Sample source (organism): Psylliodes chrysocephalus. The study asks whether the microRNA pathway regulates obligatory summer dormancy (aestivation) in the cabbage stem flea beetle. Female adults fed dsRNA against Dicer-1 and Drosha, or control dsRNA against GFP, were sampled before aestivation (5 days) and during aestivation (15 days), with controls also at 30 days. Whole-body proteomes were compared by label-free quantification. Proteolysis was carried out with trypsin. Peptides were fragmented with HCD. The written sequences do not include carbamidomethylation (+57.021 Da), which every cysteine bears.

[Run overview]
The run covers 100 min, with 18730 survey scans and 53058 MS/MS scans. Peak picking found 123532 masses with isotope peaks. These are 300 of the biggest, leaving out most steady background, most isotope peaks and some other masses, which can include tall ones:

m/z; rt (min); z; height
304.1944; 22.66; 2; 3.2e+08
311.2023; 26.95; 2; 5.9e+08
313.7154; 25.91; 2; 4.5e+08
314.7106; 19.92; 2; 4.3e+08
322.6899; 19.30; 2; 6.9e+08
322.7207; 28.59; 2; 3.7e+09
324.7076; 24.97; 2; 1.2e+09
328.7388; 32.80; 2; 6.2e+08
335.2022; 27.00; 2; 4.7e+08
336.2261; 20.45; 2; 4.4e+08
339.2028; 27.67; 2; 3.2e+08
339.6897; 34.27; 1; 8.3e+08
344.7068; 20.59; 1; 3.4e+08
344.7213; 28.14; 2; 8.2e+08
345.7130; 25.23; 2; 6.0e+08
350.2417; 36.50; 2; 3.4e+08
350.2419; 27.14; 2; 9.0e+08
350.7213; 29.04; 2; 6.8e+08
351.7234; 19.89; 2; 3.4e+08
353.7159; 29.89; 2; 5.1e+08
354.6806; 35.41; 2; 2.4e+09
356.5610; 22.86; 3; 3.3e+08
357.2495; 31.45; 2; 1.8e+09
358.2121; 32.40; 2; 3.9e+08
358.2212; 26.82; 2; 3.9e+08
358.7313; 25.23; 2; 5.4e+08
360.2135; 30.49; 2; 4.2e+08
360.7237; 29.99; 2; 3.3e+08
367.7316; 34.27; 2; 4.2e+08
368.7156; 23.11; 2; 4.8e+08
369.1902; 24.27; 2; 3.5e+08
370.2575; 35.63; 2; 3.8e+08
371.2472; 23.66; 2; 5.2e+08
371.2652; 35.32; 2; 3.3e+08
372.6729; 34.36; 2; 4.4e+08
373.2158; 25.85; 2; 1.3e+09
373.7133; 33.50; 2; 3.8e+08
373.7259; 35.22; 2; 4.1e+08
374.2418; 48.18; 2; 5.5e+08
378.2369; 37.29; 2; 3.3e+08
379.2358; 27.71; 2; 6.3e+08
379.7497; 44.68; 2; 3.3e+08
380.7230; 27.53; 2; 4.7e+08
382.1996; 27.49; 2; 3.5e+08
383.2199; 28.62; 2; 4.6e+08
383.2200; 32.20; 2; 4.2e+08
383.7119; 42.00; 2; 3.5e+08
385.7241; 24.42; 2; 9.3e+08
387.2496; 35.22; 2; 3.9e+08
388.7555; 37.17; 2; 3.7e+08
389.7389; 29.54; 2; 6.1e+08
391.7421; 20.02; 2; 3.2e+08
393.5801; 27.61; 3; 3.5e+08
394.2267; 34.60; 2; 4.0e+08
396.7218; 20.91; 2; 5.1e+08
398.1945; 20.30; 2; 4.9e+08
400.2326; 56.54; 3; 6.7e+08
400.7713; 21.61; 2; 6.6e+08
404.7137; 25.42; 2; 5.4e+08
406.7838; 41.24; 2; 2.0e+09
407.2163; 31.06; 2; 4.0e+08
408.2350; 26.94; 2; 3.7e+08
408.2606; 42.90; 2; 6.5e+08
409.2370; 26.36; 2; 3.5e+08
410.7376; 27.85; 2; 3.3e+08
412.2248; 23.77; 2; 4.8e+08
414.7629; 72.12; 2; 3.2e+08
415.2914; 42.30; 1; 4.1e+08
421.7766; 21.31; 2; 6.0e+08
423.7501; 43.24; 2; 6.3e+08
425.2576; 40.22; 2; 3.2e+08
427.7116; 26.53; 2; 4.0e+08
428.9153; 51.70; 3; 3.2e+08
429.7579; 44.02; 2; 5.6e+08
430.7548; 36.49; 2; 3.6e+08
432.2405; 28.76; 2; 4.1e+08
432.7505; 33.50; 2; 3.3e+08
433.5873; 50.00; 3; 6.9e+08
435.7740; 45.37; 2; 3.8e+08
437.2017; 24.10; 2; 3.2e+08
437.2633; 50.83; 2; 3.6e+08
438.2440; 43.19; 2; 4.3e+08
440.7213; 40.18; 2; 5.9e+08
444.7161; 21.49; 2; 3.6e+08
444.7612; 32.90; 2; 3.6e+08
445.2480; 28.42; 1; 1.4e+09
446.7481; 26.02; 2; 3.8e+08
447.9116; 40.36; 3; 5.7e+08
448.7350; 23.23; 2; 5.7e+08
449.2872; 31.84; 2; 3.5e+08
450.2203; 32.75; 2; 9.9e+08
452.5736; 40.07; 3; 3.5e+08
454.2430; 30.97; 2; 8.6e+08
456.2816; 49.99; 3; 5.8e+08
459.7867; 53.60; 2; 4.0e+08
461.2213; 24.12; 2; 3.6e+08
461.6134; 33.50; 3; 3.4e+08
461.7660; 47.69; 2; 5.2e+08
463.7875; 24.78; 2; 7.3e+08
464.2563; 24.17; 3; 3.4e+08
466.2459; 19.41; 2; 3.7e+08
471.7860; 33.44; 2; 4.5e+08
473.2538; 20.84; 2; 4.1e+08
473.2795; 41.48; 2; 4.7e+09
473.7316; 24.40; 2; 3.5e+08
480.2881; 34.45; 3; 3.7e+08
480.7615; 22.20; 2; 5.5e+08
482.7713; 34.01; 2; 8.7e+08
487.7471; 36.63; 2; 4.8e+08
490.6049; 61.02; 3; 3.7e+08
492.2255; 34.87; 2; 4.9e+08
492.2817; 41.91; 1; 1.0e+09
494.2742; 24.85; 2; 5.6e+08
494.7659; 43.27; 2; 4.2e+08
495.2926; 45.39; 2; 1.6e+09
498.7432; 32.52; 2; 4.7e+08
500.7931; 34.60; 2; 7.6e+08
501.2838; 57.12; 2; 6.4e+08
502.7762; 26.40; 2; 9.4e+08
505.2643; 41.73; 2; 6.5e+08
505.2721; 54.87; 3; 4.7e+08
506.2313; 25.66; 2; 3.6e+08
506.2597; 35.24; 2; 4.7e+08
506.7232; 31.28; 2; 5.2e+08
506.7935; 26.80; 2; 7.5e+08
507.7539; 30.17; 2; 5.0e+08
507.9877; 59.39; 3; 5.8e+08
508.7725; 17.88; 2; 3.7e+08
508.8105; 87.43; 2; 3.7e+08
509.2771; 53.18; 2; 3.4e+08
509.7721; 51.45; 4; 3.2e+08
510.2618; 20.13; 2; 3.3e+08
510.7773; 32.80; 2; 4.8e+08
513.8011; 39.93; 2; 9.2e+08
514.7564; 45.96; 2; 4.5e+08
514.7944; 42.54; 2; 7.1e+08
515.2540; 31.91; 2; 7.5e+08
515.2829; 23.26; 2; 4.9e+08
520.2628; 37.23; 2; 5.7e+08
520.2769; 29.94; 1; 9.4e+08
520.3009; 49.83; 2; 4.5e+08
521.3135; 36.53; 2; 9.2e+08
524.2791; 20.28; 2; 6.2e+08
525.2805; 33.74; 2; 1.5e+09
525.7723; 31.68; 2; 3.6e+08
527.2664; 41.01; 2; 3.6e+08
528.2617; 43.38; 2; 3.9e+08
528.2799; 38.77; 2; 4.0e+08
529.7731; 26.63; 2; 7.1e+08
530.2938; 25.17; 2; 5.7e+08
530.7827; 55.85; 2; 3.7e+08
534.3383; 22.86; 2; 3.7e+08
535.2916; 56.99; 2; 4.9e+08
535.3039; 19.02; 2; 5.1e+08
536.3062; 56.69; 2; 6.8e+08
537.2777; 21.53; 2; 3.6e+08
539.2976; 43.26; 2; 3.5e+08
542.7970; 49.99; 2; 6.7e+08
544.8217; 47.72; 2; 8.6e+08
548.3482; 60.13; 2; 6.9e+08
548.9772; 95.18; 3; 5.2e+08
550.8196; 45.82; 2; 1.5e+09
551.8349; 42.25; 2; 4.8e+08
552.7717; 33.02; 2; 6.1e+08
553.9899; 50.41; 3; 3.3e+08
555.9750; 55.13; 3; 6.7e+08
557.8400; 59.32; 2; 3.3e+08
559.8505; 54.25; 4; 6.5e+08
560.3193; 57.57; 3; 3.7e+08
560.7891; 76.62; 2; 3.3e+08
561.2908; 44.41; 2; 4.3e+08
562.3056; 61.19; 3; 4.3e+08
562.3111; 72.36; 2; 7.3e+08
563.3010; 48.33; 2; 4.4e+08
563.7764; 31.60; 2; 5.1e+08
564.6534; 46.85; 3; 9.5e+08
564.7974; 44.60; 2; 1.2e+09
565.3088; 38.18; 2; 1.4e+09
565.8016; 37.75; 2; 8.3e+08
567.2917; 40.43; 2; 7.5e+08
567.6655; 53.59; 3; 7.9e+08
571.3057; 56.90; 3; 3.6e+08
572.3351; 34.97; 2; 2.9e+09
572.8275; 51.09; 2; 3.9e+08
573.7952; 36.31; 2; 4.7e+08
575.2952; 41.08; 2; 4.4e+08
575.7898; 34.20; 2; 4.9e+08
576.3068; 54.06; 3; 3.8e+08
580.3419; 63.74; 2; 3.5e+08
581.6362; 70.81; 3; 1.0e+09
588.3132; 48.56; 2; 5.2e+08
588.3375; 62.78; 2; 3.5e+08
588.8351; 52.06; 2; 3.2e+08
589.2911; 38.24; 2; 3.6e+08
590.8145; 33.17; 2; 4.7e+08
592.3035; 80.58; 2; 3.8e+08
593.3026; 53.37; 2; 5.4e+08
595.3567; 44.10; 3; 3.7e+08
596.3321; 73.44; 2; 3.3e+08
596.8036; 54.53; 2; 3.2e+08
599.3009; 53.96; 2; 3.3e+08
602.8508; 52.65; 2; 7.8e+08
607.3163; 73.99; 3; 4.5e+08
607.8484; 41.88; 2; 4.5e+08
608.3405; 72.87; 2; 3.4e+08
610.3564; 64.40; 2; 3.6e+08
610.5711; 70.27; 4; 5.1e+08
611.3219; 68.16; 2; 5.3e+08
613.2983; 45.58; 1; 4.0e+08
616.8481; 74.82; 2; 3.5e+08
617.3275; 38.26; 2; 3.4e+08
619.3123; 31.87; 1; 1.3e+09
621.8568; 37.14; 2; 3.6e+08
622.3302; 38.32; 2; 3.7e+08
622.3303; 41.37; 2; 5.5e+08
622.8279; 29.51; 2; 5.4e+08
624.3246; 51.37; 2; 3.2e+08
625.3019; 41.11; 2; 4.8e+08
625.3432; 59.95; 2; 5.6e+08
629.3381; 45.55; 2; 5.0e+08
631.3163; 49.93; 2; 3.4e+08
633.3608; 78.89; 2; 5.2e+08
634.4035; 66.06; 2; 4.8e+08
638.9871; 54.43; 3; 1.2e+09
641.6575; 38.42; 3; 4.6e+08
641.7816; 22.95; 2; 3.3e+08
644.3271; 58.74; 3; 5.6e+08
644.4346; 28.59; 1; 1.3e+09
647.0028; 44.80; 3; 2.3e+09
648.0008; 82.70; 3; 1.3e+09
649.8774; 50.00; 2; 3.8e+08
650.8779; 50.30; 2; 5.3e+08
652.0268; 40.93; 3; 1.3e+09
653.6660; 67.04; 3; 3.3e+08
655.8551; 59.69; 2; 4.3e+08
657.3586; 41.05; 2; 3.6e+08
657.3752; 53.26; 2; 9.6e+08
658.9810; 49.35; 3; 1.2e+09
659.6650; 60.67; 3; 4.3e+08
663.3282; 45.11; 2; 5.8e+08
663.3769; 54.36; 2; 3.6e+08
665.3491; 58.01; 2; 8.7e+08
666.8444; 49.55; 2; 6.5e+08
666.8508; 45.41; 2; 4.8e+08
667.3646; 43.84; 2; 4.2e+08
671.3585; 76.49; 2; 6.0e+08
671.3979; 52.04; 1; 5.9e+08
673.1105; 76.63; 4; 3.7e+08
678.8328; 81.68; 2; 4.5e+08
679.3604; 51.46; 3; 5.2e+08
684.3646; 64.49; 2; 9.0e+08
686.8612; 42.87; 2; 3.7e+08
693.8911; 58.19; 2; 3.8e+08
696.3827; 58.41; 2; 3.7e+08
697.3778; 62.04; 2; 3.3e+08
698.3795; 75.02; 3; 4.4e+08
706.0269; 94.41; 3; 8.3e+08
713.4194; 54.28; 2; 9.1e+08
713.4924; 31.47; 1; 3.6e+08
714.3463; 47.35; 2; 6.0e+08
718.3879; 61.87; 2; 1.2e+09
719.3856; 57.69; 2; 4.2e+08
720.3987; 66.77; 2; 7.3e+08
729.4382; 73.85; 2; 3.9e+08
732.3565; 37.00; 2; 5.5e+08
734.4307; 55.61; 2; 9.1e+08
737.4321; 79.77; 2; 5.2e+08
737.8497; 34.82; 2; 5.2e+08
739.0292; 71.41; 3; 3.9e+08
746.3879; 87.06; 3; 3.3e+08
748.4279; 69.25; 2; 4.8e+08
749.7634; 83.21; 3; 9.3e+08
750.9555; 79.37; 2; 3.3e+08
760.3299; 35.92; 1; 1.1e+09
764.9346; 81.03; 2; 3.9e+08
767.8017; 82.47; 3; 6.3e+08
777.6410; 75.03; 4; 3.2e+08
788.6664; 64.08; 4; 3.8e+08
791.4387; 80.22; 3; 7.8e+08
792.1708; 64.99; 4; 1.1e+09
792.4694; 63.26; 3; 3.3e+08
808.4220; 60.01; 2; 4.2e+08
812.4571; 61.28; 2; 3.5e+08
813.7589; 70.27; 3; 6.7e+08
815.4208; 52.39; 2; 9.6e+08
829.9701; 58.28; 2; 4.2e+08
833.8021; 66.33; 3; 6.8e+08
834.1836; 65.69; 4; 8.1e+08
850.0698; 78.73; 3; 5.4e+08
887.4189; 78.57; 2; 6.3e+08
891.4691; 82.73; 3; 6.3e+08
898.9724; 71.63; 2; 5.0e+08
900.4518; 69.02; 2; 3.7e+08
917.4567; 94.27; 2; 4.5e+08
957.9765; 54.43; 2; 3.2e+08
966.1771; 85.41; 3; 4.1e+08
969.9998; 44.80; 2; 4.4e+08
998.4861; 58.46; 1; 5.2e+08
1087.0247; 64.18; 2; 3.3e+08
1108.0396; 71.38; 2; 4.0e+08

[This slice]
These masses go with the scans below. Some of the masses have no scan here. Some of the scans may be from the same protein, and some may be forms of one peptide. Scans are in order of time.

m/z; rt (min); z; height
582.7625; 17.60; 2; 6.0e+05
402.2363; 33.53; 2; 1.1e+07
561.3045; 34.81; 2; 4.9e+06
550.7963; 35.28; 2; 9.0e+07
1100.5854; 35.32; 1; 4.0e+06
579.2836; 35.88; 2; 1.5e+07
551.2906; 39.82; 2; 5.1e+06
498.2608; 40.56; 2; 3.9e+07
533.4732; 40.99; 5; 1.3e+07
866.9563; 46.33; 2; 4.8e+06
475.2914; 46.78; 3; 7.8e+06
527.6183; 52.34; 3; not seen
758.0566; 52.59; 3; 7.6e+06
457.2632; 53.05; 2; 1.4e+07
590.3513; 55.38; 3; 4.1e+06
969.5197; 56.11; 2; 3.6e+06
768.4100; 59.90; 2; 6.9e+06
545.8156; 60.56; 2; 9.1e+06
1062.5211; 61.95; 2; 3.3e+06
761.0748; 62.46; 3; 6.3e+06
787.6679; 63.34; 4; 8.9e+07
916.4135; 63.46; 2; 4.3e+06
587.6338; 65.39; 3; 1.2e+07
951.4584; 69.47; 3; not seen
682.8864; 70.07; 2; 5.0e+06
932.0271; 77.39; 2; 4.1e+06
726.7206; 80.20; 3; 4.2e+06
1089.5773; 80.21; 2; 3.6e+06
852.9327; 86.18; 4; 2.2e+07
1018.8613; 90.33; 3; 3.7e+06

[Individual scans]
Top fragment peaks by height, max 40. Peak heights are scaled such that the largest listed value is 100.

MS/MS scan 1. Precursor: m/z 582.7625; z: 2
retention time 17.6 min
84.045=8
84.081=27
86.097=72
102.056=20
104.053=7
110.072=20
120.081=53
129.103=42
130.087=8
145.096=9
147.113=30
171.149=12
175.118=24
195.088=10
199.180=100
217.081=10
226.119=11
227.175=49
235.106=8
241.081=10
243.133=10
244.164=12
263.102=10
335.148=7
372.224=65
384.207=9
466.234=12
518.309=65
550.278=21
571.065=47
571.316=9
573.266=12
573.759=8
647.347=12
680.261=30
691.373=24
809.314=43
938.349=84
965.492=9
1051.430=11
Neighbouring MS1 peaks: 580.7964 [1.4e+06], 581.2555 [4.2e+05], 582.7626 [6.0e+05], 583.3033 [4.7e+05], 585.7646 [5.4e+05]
What each peak is: [(175.118, "y1"), (335.148, "y2"), (680.261, "y5"), (809.314, "y6"), (938.349, "y7"), (1051.430, "y8"), (227.175, "b2"), (199.180, "a2"), (573.759, "precursor-H2O^2+"), (217.081, "int(ES)"), (243.133, "int(LE)"), (84.045, "imm(E-H2O)"), (86.097, "imm(L/I)"), (102.056, "imm(E)")]
Possible sequences:
#1 LLEESEECR, near certain
From: CHK kinase-like domain-containing protein (PSYICH_LOCUS13268, A0A9P0D7Q0)

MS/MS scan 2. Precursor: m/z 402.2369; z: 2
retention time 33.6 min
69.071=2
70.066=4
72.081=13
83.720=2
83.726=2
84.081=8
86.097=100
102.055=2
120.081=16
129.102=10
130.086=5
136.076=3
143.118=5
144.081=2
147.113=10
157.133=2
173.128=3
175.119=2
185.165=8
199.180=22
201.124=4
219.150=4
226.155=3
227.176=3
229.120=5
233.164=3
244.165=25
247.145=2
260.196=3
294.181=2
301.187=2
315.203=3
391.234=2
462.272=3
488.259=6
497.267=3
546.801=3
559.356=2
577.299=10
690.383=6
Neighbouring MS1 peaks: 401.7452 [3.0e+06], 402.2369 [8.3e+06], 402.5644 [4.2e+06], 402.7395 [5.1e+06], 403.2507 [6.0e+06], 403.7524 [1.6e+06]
What each peak is: [(147.113, "y1"), (244.165, "y2"), (391.234, "y3"), (462.272, "y4"), (577.299, "y5"), (690.383, "y6"), (227.176, "b2"), (129.102, "y1-H2O"), (130.086, "y1-NH3"), (226.155, "y2-H2O"), (199.180, "a2"), (201.124, "int(LD-CO)"), (229.120, "int(LD)"), (70.066, "imm(P)"), (84.081, "imm(K-NH3)"), (86.097, "imm(L/I)"), (120.081, "imm(F)")]
Possible sequences:
#1 ILDAFPK, near certain
From: CHK kinase-like domain-containing protein (PSYICH_LOCUS13268, A0A9P0D7Q0)

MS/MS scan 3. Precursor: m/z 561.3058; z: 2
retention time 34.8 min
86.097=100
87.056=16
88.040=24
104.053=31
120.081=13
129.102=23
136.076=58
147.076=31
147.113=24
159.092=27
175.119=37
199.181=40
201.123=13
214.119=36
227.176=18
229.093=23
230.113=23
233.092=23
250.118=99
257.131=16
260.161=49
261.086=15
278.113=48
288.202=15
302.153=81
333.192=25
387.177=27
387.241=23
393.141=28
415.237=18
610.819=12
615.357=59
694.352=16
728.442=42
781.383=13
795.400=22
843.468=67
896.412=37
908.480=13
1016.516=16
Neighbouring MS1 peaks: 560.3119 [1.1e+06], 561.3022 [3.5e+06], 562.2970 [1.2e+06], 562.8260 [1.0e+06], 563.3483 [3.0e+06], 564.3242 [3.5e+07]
What each peak is: [(175.119, "y1"), (288.202, "y2"), (694.352, "y5"), (795.400, "y6"), (908.480, "y7"), (214.119, "b2"), (86.097, "imm(L/I)"), (87.056, "imm(N)"), (88.040, "imm(D)"), (136.076, "imm(Y)")]
Possible sequences:
#1 VNITDYQIR, very likely
From: Deoxyhypusine hydroxylase (PSYICH_LOCUS9256, A0A9P0CU96)
Probably mixed in: NYDLGNGVLR, 2+, precursor 560.79. Ions: b2 278.113, b3 393.141, y6 615.357, y7 728.442, y8 843.468

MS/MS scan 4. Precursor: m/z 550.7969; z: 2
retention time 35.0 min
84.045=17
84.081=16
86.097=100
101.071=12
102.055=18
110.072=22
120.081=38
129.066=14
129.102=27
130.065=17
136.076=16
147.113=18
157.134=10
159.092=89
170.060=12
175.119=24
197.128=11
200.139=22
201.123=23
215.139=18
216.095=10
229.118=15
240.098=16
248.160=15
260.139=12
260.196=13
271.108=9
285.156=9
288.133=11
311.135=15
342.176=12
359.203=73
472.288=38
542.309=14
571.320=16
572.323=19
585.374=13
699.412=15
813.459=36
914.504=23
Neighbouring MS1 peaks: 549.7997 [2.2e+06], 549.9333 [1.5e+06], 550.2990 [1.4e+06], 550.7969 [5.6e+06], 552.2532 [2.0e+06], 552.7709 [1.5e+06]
What each peak is: [(175.119, "y1"), (359.203, "y3"), (472.288, "y4"), (585.374, "y5"), (699.412, "y6"), (813.459, "y7"), (914.504, "y8"), (288.133, "b2"), (342.176, "y3-NH3"), (260.139, "a2"), (86.097, "imm(L/I)"), (159.092, "imm(W)")]
Possible sequences:
#1 WTNNLLPSR, near certain
From: 40S ribosomal protein S15a (PSYICH_LOCUS11861, A0A9P0D272)

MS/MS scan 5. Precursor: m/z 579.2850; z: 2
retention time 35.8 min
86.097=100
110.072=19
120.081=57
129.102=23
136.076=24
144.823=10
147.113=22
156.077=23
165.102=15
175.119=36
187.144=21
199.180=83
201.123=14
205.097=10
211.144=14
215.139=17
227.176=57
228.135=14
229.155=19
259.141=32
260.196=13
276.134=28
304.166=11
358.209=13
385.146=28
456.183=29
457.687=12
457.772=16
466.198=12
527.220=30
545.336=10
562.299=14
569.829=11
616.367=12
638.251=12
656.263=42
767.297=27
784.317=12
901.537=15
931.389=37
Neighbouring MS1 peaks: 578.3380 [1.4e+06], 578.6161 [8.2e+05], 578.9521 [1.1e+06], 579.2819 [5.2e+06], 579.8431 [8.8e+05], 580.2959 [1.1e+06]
What each peak is: [(156.077, "y1"), (385.146, "y4"), (456.183, "y5"), (527.220, "y6"), (656.263, "y7"), (784.317, "y8"), (931.389, "y9"), (466.198, "y9^2+"), (227.176, "b2"), (638.251, "y7-H2O"), (767.297, "y8-NH3"), (457.687, "y9-NH3^2+"), (199.180, "a2"), (276.134, "int(FQ)"), (86.097, "imm(L/I)"), (110.072, "imm(H)"), (120.081, "imm(F)")]
Possible sequences:
#1 LLFQEAAGGDH, near certain
From: UMP-CMP kinase (PSYICH_LOCUS1591, A0A9P0CG13)

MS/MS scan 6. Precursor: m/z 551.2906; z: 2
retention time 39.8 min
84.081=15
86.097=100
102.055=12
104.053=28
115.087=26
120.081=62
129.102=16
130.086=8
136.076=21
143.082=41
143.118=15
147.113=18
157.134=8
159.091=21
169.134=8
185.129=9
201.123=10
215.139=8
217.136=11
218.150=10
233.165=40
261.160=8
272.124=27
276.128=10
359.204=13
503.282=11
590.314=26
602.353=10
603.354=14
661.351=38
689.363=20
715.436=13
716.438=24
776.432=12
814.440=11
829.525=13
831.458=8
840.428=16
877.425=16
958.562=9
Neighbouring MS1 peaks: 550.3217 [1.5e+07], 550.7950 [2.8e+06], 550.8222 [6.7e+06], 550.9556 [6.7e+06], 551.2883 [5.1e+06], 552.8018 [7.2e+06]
What each peak is: nothing assigned
Possible sequences: not identified

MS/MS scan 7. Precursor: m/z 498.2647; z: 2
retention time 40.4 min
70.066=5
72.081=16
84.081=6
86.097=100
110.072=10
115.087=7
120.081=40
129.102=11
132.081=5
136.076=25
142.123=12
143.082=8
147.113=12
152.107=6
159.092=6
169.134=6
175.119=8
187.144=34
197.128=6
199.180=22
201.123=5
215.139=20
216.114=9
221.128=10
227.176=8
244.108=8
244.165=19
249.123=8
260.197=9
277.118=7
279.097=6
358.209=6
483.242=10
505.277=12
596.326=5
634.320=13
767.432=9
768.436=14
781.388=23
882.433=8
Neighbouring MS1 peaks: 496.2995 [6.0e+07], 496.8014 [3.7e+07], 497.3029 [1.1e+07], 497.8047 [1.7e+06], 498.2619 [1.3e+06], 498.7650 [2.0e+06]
What each peak is: [(147.113, "y1"), (244.165, "y2"), (358.209, "y3"), (505.277, "y4"), (634.320, "y5"), (781.388, "y6"), (882.433, "y7"), (215.139, "b2"), (129.102, "y1-H2O"), (197.128, "b2-H2O"), (187.144, "a2"), (221.128, "int(TF-CO)"), (249.123, "int(TF)"), (277.118, "int(FE)"), (70.066, "imm(P)"), (84.081, "imm(K-NH3)"), (86.097, "imm(L/I)"), (120.081, "imm(F)")]
Possible sequences:
#1 LTFEFNPK, near certain
From: Ku70/Ku80 N-terminal alpha/beta domain-containing protein (PSYICH_LOCUS2749, A0A9P0G3W2)

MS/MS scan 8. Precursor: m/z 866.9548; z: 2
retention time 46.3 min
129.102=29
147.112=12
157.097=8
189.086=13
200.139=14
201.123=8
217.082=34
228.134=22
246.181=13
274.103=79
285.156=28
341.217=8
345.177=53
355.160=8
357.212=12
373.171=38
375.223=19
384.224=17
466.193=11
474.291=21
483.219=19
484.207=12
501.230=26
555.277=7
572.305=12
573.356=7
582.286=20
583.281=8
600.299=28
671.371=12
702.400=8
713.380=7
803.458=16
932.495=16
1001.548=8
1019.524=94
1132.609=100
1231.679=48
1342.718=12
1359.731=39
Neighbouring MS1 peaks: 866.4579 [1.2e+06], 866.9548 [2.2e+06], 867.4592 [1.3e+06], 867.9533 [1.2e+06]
What each peak is: [(147.112, "y1"), (246.181, "y2"), (375.223, "y3"), (474.291, "y4"), (573.356, "y5"), (702.400, "y6"), (803.458, "y7"), (932.495, "y8"), (1019.524, "y9"), (1132.609, "y10"), (1231.679, "y11"), (1359.731, "y12"), (217.082, "b2"), (274.103, "b3"), (373.171, "b4"), (501.230, "b5"), (600.299, "b6"), (713.380, "b7"), (129.102, "y1-H2O"), (357.212, "y3-H2O"), (1342.718, "y12-NH3"), (671.371, "y12-H2O^2+"), (355.160, "b4-H2O"), (483.219, "b5-H2O"), (484.207, "b5-NH3"), (582.286, "b6-H2O"), (189.086, "a2"), (345.177, "a4"), (572.305, "a6"), (157.097, "int(GV)"), (200.139, "int(VQ-CO)"), (201.123, "int(IS)"), (228.134, "int(VQ)"), (285.156, "int(GVQ)"), (341.217, "int(QVI)"), (384.224, "int(GVQV)")]
Possible sequences:
#1 SEGVQVISETEVVEVK isolated at M+1, near certain
From: Apoptosis-inducing factor 1, mitochondrial (PSYICH_LOCUS5871, A0A9P0G9L0)

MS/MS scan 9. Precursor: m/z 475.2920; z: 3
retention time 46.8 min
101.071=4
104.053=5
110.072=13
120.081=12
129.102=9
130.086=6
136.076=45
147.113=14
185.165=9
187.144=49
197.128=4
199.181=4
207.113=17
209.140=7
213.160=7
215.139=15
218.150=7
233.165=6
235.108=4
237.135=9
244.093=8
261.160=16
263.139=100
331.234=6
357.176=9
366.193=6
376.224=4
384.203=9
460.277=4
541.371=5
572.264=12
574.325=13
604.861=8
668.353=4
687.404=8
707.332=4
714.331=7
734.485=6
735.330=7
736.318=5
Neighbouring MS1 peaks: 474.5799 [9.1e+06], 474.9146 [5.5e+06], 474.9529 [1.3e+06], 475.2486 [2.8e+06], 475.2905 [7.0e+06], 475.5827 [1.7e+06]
What each peak is: [(147.113, "y1"), (331.234, "y3"), (541.371, "y5"), (604.861, "y11^2+"), (215.139, "b2"), (129.102, "y1-H2O"), (130.086, "y1-NH3"), (197.128, "b2-H2O"), (187.144, "a2"), (101.071, "imm(Q)"), (110.072, "imm(H)"), (120.081, "imm(F)")]
Possible sequences:
#1 TLAQFHAIPLAIK isolated at M+1, toss-up
From: CHK kinase-like domain-containing protein (PSYICH_LOCUS13268, A0A9P0D7Q0), if the peptide is right

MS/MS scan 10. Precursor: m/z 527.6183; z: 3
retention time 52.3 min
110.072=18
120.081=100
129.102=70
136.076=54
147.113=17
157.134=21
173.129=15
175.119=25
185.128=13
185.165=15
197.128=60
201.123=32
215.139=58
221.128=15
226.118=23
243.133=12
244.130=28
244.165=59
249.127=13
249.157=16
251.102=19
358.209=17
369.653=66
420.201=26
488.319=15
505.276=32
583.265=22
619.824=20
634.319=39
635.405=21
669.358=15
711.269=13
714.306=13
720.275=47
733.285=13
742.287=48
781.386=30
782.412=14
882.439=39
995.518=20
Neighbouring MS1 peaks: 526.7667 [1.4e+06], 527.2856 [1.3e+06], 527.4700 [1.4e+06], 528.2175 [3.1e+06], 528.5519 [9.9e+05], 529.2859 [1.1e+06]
What each peak is: [(147.113, "y1"), (244.165, "y2"), (358.209, "y3"), (505.276, "y4"), (634.319, "y5"), (781.386, "y6"), (882.439, "y7"), (995.518, "y8"), (619.824, "y10^2+"), (669.358, "y11^2+"), (243.133, "b2"), (129.102, "y1-H2O"), (215.139, "a2"), (120.081, "imm(F)")]
Possible sequences:
#1 ELVDKLTFEFNPK isolated at M+1, near certain
From: Ku70/Ku80 N-terminal alpha/beta domain-containing protein (PSYICH_LOCUS2749, A0A9P0G3W2)

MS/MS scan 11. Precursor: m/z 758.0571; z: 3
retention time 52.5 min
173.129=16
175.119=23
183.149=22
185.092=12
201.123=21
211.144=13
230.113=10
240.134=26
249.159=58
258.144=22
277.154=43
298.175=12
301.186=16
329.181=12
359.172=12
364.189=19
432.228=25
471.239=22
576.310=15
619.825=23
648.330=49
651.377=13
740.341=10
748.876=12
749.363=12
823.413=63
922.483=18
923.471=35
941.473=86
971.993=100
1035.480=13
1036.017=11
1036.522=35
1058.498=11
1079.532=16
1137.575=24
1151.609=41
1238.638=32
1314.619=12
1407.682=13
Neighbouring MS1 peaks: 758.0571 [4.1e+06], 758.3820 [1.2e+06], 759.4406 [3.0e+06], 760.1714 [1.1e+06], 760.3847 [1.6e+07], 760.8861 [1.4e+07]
What each peak is: [(175.119, "y1"), (1407.682, "y11"), (923.471, "y15^2+"), (971.993, "y16^2+"), (1036.017, "y18^2+"), (1079.532, "y19^2+"), (201.123, "b2"), (258.144, "b3"), (329.181, "b4"), (240.134, "b3-H2O"), (173.129, "a2"), (301.186, "a4"), (1036.522, "y18^2+ M+1")]
Possible sequences:
#1 ISGAPPELVFLNDKEEEVER isolated at M+1, very likely
From: Selenoprotein M (PSYICH_LOCUS3945, A0A9P0CHK3)

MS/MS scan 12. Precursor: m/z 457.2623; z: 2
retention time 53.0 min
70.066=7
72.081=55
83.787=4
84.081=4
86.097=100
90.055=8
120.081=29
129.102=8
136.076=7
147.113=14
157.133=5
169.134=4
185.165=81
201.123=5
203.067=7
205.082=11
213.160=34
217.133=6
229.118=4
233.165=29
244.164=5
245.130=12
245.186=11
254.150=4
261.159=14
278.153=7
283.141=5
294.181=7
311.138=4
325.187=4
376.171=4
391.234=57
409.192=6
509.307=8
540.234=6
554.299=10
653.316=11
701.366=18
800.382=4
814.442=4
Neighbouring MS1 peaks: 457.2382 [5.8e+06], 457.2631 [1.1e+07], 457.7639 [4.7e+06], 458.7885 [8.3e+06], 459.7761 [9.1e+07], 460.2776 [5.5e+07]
What each peak is: [(147.113, "y1"), (294.181, "y2"), (391.234, "y3"), (554.299, "y4"), (701.366, "y5"), (814.442, "y6"), (213.160, "b2"), (129.102, "y1-H2O"), (185.165, "a2"), (217.133, "int(PF-CO)"), (233.165, "int(LF-CO)"), (245.130, "int(PF)"), (261.159, "int(LF)"), (283.141, "int(FY-CO)"), (311.138, "int(FY)"), (70.066, "imm(P)"), (72.081, "imm(V)"), (84.081, "imm(K-NH3)"), (86.097, "imm(L/I)"), (120.081, "imm(F)"), (136.076, "imm(Y)")]
Possible sequences:
#1 VLFYPFK, near certain
From: Ku70/Ku80 N-terminal alpha/beta domain-containing protein (PSYICH_LOCUS2749, A0A9P0G3W2)

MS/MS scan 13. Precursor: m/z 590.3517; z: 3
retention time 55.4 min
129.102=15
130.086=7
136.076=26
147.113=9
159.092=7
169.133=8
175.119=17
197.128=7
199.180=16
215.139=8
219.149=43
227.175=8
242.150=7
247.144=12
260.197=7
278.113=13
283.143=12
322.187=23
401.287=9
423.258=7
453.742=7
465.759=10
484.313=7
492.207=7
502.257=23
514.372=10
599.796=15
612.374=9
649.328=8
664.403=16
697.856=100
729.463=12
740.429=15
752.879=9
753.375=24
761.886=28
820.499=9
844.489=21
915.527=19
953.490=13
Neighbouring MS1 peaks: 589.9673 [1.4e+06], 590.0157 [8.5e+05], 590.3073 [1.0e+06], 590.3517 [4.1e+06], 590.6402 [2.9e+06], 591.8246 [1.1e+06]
What each peak is: [(175.119, "y1"), (401.287, "y3"), (514.372, "y4"), (729.463, "y6"), (844.489, "y7"), (915.527, "y8"), (484.313, "b4"), (612.374, "b5"), (740.429, "b6")]
Possible sequences:
#1 KIEIQQLADSQLLLR isolated at M+1, near certain
From: ER membrane protein complex subunit 3 (PSYICH_LOCUS11981, A0A9P0D5Z8)

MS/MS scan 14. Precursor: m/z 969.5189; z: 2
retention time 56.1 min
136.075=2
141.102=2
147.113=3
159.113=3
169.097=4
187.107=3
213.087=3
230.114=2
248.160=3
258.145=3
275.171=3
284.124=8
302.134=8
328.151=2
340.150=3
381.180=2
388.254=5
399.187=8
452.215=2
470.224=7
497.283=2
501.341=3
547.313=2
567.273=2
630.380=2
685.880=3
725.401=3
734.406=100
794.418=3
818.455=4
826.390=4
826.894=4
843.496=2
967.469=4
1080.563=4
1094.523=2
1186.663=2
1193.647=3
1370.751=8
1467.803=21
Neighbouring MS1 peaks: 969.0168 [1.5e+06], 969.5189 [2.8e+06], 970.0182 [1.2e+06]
What each peak is: [(147.113, "y1"), (275.171, "y2"), (388.254, "y3"), (501.341, "y4"), (630.380, "y5"), (843.496, "y7"), (1186.663, "y10"), (1370.751, "y12"), (685.880, "y12^2+"), (1467.803, "y13"), (734.406, "y13^2+"), (818.455, "y15^2+"), (187.107, "b2"), (302.134, "b3"), (399.187, "b4"), (470.224, "b5"), (567.273, "b6"), (258.145, "y2-NH3"), (725.401, "y13-H2O^2+"), (169.097, "b2-H2O"), (284.124, "b3-H2O"), (381.180, "b4-H2O"), (452.215, "b5-H2O"), (159.113, "a2"), (213.087, "int(DP)")]
Possible sequences:
#1 SVDPAPPSTELNVEILQK isolated at M+1, near certain
From: Deoxyhypusine hydroxylase (PSYICH_LOCUS9256, A0A9P0CU96)

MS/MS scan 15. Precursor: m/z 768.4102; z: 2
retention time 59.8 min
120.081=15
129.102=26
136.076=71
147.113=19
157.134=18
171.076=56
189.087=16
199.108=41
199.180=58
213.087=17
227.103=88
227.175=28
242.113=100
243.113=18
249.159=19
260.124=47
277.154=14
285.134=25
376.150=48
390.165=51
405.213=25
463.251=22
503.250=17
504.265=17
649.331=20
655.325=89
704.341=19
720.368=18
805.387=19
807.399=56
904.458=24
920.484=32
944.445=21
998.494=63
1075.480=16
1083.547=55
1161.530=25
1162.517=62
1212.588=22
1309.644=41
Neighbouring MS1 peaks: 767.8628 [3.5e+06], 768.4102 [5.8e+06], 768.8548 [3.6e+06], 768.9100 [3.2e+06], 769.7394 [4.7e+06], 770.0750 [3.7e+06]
What each peak is: [(147.113, "y1"), (463.251, "y4"), (649.331, "y5"), (720.368, "y6"), (807.399, "y7"), (920.484, "y8"), (1083.547, "y9"), (1212.588, "y10"), (1309.644, "y11"), (655.325, "y11^2+"), (227.175, "b2"), (129.102, "y1-H2O"), (199.180, "a2"), (390.165, "int(PEY)"), (503.250, "int(LPEY)"), (136.076, "imm(Y)")]
Possible sequences:
#1 ILPEYLSAWTTNK, near certain
From: Apoptosis-inducing factor 1, mitochondrial (PSYICH_LOCUS5871, A0A9P0G9L0)

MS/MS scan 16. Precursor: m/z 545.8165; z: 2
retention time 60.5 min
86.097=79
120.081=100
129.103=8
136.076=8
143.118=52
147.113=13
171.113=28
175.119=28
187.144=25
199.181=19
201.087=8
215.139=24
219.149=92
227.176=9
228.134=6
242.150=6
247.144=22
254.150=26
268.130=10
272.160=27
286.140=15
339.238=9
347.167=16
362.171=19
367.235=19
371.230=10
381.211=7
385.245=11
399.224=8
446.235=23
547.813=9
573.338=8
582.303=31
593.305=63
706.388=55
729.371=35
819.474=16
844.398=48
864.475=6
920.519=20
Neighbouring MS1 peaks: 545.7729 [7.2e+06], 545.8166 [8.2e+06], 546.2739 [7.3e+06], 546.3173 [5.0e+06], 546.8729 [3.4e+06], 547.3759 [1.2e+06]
What each peak is: [(175.119, "y1"), (347.167, "y3"), (446.235, "y4"), (593.305, "y5"), (706.388, "y6"), (819.474, "y7"), (920.519, "y8"), (171.113, "b2"), (272.160, "b3"), (385.245, "b4"), (254.150, "b3-H2O"), (367.235, "b4-H2O"), (143.118, "a2"), (187.144, "int(IT-CO)"), (199.181, "int(LL-CO)"), (215.139, "int(IT)"), (227.176, "int(LL)"), (86.097, "imm(L/I)"), (120.081, "imm(F)")]
Possible sequences:
#1 GITLLFVGDR, near certain
From: Ku70/Ku80 N-terminal alpha/beta domain-containing protein (PSYICH_LOCUS2749, A0A9P0G3W2)
Probably mixed in: FVDFPFYR, 2+, precursor 545.77. Ions: b2 247.144, b3 362.171, y4 582.303, y5 729.371, y6 844.398

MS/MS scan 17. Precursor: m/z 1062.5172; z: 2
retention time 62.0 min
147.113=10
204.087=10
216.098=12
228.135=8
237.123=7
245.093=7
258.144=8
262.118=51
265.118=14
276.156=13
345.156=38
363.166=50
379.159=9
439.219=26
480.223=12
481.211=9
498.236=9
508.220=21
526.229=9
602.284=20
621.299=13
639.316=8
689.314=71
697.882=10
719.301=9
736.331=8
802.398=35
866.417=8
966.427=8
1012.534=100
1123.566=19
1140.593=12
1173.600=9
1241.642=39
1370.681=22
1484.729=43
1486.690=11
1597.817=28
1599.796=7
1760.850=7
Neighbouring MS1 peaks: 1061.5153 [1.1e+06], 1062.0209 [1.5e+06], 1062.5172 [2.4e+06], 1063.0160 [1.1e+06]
What each peak is: [(147.113, "y1"), (276.156, "y2"), (439.219, "y3"), (602.284, "y4"), (689.314, "y5"), (802.398, "y6"), (1012.534, "y8"), (1140.593, "y9"), (1241.642, "y10"), (1370.681, "y11"), (1484.729, "y12"), (1597.817, "y13"), (262.118, "b2"), (363.166, "b3"), (526.229, "b4"), (639.316, "b5"), (258.144, "y2-H2O"), (1123.566, "y9-NH3"), (245.093, "b2-NH3"), (345.156, "b3-H2O"), (508.220, "b4-H2O"), (621.299, "b5-H2O"), (736.331, "b6-NH3"), (966.427, "b8-NH3"), (498.236, "a4"), (216.098, "int(NT)"), (228.135, "int(LN)"), (237.123, "int(TY-CO)"), (265.118, "int(TY)"), (379.159, "int(NTY)")]
Possible sequences:
#1 FNTYLNETQPIISYYEK isolated at M+1, near certain
From: UMP-CMP kinase (PSYICH_LOCUS1591, A0A9P0CG13)

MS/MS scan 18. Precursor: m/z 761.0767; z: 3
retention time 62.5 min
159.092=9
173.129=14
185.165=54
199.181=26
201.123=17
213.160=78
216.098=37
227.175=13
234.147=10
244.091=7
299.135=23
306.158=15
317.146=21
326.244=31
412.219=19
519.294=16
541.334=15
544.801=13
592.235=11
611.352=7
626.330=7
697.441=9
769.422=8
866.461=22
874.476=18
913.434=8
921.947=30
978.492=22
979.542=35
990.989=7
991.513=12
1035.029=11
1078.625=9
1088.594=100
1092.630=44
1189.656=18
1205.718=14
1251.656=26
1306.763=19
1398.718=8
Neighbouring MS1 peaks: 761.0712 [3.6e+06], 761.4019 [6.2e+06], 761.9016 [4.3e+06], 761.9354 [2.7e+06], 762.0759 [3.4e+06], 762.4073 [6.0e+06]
What each peak is: [(234.147, "y2"), (541.334, "y5"), (697.441, "y6"), (1088.594, "y9"), (544.801, "y9^2+"), (1251.656, "y10"), (626.330, "y10^2+"), (1398.718, "y11"), (921.947, "y15^2+"), (978.492, "y16^2+"), (1035.029, "y17^2+"), (213.160, "b2"), (326.244, "b3"), (913.434, "y15-NH3^2+"), (866.461, "b8-NH3"), (185.165, "a2"), (173.129, "int(IS-CO)"), (199.181, "int(LI-CO)"), (201.123, "int(IS)"), (216.098, "int(NE-CO)"), (227.175, "int(LI)"), (244.091, "int(NE)")]
Possible sequences:
#1 VLIISNENFYPYMRPPLSK, near certain
From: Apoptosis-inducing factor 1, mitochondrial (PSYICH_LOCUS5871, A0A9P0G9L0)

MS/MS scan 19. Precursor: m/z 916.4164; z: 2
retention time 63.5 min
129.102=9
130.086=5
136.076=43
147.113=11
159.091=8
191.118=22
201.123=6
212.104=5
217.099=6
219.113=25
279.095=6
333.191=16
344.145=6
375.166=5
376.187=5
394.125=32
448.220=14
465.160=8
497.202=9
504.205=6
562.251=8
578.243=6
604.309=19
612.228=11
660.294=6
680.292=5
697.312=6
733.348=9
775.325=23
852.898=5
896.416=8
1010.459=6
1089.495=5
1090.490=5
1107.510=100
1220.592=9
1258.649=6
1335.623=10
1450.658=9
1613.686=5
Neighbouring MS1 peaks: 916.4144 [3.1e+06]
What each peak is: [(147.113, "y1"), (333.191, "y2"), (448.220, "y3"), (604.309, "y5"), (733.348, "y6"), (896.416, "y7"), (1010.459, "y8"), (1107.510, "y9"), (1220.592, "y10"), (1335.623, "y11"), (1450.658, "y12"), (219.113, "b2"), (497.202, "b4"), (612.228, "b5"), (129.102, "y1-H2O"), (130.086, "y1-NH3"), (1089.495, "y9-H2O"), (1090.490, "y9-NH3"), (191.118, "a2"), (212.104, "int(PN)"), (279.095, "int(YD)"), (344.145, "int(DDL)"), (375.166, "int(PNY)"), (394.125, "int(YDD)"), (465.160, "int(AYDD)"), (660.294, "int(PNYEGV)"), (136.076, "imm(Y)"), (159.091, "imm(W)")]
Possible sequences:
#1 FAYDDLPNYEGVDWK, near certain
From: Selenoprotein M (PSYICH_LOCUS3945, A0A9P0CHK3)

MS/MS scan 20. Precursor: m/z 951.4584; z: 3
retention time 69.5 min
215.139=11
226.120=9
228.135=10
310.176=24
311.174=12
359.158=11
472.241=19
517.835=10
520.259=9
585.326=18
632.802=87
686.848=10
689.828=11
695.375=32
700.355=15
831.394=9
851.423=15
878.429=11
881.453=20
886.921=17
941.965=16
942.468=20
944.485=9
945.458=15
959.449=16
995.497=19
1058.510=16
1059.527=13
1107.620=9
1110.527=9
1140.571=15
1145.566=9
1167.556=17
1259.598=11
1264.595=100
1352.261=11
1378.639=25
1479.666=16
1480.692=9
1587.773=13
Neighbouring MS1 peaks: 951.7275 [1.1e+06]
What each peak is: [(310.176, "y2"), (695.375, "y6"), (881.453, "y7"), (995.497, "y8"), (1110.527, "y9"), (1167.556, "y10"), (1264.595, "y11"), (632.802, "y11^2+"), (1378.639, "y12"), (689.828, "y12^2+"), (1479.666, "y13"), (359.158, "b3"), (472.241, "b4"), (585.326, "b5"), (700.355, "b6"), (831.394, "b7"), (959.449, "b8"), (1058.510, "b9"), (1145.566, "b10"), (1259.598, "b11"), (686.848, "b12^2+"), (1587.773, "b14"), (226.120, "b2-H2O"), (945.458, "precursor-NH3^3+"), (215.139, "int(LT)"), (228.135, "int(QV)")]
Possible sequences:
#1 DKDIIDMQVSNLTNPGDNWGSQIYK isolated at M+1, near certain
From: CHK kinase-like domain-containing protein (PSYICH_LOCUS13268, A0A9P0D7Q0)

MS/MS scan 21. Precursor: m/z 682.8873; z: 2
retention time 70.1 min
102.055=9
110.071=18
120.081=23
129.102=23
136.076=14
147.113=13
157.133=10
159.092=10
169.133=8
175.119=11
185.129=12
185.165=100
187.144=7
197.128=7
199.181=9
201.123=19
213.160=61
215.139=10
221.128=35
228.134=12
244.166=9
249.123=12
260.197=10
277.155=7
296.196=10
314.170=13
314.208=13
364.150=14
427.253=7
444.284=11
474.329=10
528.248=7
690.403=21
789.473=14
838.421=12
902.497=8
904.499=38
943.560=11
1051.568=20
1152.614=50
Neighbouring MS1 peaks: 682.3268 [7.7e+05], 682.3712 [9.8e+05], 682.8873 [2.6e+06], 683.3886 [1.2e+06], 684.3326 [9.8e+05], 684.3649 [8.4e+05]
What each peak is: [(147.113, "y1"), (260.197, "y2"), (474.329, "y4"), (690.403, "y6"), (789.473, "y7"), (904.499, "y8"), (1051.568, "y9"), (1152.614, "y10"), (213.160, "b2"), (314.208, "b3"), (129.102, "y1-H2O"), (296.196, "b3-H2O"), (185.165, "a2"), (187.144, "int(TL-CO)"), (197.128, "int(TL-H2O)"), (201.123, "int(VT)"), (215.139, "int(TL)"), (221.128, "int(TF-CO)"), (249.123, "int(TF)"), (364.150, "int(TFD)"), (120.081, "imm(F)")]
Possible sequences:
#1 LVTFDVTDTLLK, near certain
From: Rhythmically expressed gene 2 protein (PSYICH_LOCUS6314, A0A9P0GDI0)

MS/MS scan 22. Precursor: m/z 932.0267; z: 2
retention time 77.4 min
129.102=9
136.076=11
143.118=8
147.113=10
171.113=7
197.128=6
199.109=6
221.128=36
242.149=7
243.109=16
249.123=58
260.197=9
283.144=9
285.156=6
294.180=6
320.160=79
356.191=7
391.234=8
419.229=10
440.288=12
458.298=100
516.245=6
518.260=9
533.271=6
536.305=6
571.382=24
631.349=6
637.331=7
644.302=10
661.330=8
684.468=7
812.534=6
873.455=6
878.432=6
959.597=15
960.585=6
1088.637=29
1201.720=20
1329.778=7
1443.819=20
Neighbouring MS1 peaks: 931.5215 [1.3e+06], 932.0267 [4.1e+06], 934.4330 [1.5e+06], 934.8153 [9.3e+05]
What each peak is: [(147.113, "y1"), (260.197, "y2"), (458.298, "y4"), (571.382, "y5"), (684.468, "y6"), (959.597, "y8"), (1088.637, "y9"), (1201.720, "y10"), (1329.778, "y11"), (1443.819, "y12"), (249.123, "b2"), (320.160, "b3"), (419.229, "b4"), (533.271, "b5"), (661.330, "b6"), (129.102, "y1-H2O"), (440.288, "y4-H2O"), (536.305, "y9-NH3^2+"), (516.245, "b5-NH3"), (644.302, "b6-NH3"), (221.128, "a2"), (391.234, "a4"), (143.118, "int(AV-CO)"), (171.113, "int(AV)"), (199.109, "int(PT)"), (242.149, "int(QI)"), (243.109, "int(NQ)"), (285.156, "int(AVN)"), (356.191, "int(NQI)"), (518.260, "int(QIEF)")]
Possible sequences:
#1 TFAVNQIEFQILPTIK isolated at M+1, near certain
From: Ku70/Ku80 N-terminal alpha/beta domain-containing protein (PSYICH_LOCUS2749, A0A9P0G3W2)

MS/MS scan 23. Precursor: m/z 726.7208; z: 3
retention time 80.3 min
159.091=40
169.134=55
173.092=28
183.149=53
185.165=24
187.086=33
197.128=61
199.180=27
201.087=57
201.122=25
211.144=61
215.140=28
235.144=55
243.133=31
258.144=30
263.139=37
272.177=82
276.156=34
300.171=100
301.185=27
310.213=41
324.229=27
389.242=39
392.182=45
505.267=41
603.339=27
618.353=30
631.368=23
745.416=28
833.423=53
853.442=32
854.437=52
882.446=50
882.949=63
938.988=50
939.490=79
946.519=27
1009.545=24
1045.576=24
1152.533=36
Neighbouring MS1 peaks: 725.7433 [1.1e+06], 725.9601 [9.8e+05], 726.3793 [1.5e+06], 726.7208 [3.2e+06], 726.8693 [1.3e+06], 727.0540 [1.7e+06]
What each peak is: [(276.156, "y2"), (389.242, "y3"), (1152.533, "y9"), (263.139, "b2"), (392.182, "b3"), (505.267, "b4"), (618.353, "b5"), (258.144, "y2-H2O"), (235.144, "a2"), (310.213, "int(IPV)"), (324.229, "int(LIP)")]
Possible sequences:
#1 YVELIPVLVDNQQMFIEK, very likely
From: Ku70/Ku80 N-terminal alpha/beta domain-containing protein (PSYICH_LOCUS2749, A0A9P0G3W2)

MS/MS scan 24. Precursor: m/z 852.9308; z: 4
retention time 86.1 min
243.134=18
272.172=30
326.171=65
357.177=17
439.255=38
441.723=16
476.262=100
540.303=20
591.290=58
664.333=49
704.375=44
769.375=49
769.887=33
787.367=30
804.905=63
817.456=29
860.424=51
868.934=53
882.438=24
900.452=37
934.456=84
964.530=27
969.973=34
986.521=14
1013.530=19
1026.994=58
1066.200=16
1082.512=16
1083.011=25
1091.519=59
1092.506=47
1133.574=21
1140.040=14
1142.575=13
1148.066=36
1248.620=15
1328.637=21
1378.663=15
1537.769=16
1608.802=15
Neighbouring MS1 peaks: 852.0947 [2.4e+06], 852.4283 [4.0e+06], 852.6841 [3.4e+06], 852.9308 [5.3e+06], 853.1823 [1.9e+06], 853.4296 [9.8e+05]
What each peak is: [(272.172, "y2"), (476.262, "y4"), (591.290, "y5"), (704.375, "y6"), (817.456, "y7"), (964.530, "y8"), (1537.769, "y13"), (1608.802, "y14"), (804.905, "y14^2+"), (868.934, "y15^2+"), (934.456, "y16^2+"), (969.973, "y17^2+"), (1026.994, "y18^2+"), (1091.519, "y19^2+"), (1148.066, "y20^2+"), (1378.663, "y24^2+"), (860.424, "y15-NH3^2+"), (1082.512, "y19-H2O^2+"), (1083.011, "y19-NH3^2+"), (243.134, "int(EI)"), (326.171, "int(PVE)"), (357.177, "int(LEN)"), (439.255, "int(PVEI)"), (540.303, "int(PVEIT)")]
Possible sequences:
#1 IVPVEITCSLLENAMQASENDKFLIDGFPR isolated at M+2, near certain
From: UMP-CMP kinase (PSYICH_LOCUS1591, A0A9P0CG13)

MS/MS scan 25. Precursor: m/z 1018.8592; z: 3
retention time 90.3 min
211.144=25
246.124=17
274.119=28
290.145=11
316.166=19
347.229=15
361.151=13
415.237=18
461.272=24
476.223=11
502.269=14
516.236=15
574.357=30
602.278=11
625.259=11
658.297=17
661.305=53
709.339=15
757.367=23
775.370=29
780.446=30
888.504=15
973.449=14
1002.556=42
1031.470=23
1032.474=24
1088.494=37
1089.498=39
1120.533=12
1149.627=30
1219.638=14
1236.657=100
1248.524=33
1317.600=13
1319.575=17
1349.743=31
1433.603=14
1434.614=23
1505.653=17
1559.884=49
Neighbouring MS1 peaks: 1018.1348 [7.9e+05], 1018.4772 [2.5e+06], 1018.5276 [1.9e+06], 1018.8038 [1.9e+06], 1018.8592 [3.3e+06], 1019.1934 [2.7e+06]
What each peak is: [(347.229, "y3"), (461.272, "y4"), (574.357, "y5"), (888.504, "y8"), (1002.556, "y9"), (1149.627, "y10"), (1236.657, "y11"), (1349.743, "y12"), (1559.884, "y14"), (780.446, "y14^2+"), (274.119, "b2"), (361.151, "b3"), (775.370, "b7"), (1219.638, "y11-NH3"), (658.297, "b6-H2O"), (757.367, "b7-H2O"), (246.124, "a2"), (211.144, "int(PL)"), (316.166, "int(PFA)"), (415.237, "int(PFAV)")]
Possible sequences:
#1 SWSPFAVMLTGESTPLISFNNSILNTVK isolated at M+1, very likely
From: Ku70/Ku80 N-terminal alpha/beta domain-containing protein (PSYICH_LOCUS2749, A0A9P0G3W2)

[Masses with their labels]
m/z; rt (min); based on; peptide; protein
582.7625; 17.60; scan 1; LLEESEECR; CHK kinase-like domain-containing protein (A0A9P0D7Q0)
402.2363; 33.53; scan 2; ILDAFPK; CHK kinase-like domain-containing protein (A0A9P0D7Q0)
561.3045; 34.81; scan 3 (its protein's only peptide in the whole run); VNITDYQIR; Deoxyhypusine hydroxylase (A0A9P0CU96) (rests on one peptide)
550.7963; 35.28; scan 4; WTNNLLPSR; 40S ribosomal protein S15a (A0A9P0D272)
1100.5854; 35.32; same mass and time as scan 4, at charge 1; WTNNLLPSR; 40S ribosomal protein S15a (A0A9P0D272)
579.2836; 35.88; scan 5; LLFQEAAGGDH; UMP-CMP kinase (A0A9P0CG13)
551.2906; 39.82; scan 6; unlabelled; -
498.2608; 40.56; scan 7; LTFEFNPK; Ku70/Ku80 N-terminal alpha/beta domain-containing protein (A0A9P0G3W2)
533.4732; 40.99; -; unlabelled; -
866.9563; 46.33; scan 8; SEGVQVISETEVVEVK isolated at M+1; Apoptosis-inducing factor 1, mitochondrial (A0A9P0G9L0)
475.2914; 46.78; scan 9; TLAQFHAIPLAIK isolated at M+1 (only a guess); CHK kinase-like domain-containing protein (A0A9P0D7Q0), if the peptide is right
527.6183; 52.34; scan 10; ELVDKLTFEFNPK isolated at M+1; Ku70/Ku80 N-terminal alpha/beta domain-containing protein (A0A9P0G3W2)
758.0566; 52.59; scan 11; ISGAPPELVFLNDKEEEVER isolated at M+1; Selenoprotein M (A0A9P0CHK3)
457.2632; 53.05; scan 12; VLFYPFK; Ku70/Ku80 N-terminal alpha/beta domain-containing protein (A0A9P0G3W2)
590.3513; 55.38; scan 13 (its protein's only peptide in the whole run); KIEIQQLADSQLLLR isolated at M+1; ER membrane protein complex subunit 3 (A0A9P0D5Z8) (rests on one peptide)
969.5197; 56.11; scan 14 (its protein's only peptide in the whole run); SVDPAPPSTELNVEILQK isolated at M+1; Deoxyhypusine hydroxylase (A0A9P0CU96) (rests on one peptide)
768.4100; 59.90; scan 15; ILPEYLSAWTTNK; Apoptosis-inducing factor 1, mitochondrial (A0A9P0G9L0)
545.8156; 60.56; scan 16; GITLLFVGDR; Ku70/Ku80 N-terminal alpha/beta domain-containing protein (A0A9P0G3W2)
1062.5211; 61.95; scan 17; FNTYLNETQPIISYYEK isolated at M+1; UMP-CMP kinase (A0A9P0CG13)
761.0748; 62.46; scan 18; VLIISNENFYPYMRPPLSK; Apoptosis-inducing factor 1, mitochondrial (A0A9P0G9L0)
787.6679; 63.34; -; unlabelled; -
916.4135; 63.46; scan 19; FAYDDLPNYEGVDWK; Selenoprotein M (A0A9P0CHK3)
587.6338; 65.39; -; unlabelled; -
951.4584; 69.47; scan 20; DKDIIDMQVSNLTNPGDNWGSQIYK isolated at M+1; CHK kinase-like domain-containing protein (A0A9P0D7Q0)
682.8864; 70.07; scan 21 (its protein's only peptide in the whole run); LVTFDVTDTLLK; Rhythmically expressed gene 2 protein (A0A9P0GDI0) (rests on one peptide)
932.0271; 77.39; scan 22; TFAVNQIEFQILPTIK isolated at M+1; Ku70/Ku80 N-terminal alpha/beta domain-containing protein (A0A9P0G3W2)
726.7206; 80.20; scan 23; YVELIPVLVDNQQMFIEK; Ku70/Ku80 N-terminal alpha/beta domain-containing protein (A0A9P0G3W2)
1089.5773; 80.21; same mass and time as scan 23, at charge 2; YVELIPVLVDNQQMFIEK; Ku70/Ku80 N-terminal alpha/beta domain-containing protein (A0A9P0G3W2)
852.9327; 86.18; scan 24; IVPVEITCSLLENAMQASENDKFLIDGFPR isolated at M+2; UMP-CMP kinase (A0A9P0CG13)
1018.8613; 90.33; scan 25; SWSPFAVMLTGESTPLISFNNSILNTVK isolated at M+1; Ku70/Ku80 N-terminal alpha/beta domain-containing protein (A0A9P0G3W2)

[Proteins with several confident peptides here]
- Scans 1, 2 and 20: 3 peptides of CHK kinase-like domain-containing protein (PSYICH_LOCUS13268, A0A9P0D7Q0). These scans cover residues 20-44, 107-113 and 213-221 of its 400 residues. Scan 9 may belong here too.
- Scans 3 and 14: 2 peptides of Deoxyhypusine hydroxylase (PSYICH_LOCUS9256, A0A9P0CU96). These scans cover residues 2-10 and 148-165 of its 300 residues.
- Scans 5, 17 and 24: 3 peptides of UMP-CMP kinase (PSYICH_LOCUS1591, A0A9P0CG13). These scans cover residues 82-111, 168-184 and 206-216 of its 216 residues.
- Scans 7, 10, 12, 16, 22, 23 and 25: 7 peptides of Ku70/Ku80 N-terminal alpha/beta domain-containing protein (PSYICH_LOCUS2749, A0A9P0G3W2). These scans cover residues 70-97, 170-185, 232-238, 314-323, 376-393 and 424-436 of its 510 residues.
- Scans 8, 15 and 18: 3 peptides of Apoptosis-inducing factor 1, mitochondrial (PSYICH_LOCUS5871, A0A9P0G9L0). These scans cover residues 167-185, 353-365 and 368-383 of its 619 residues.
- Scans 11 and 19: 2 peptides of Selenoprotein M (PSYICH_LOCUS3945, A0A9P0CHK3). These scans cover residues 44-58 and 60-79 of its 106 residues.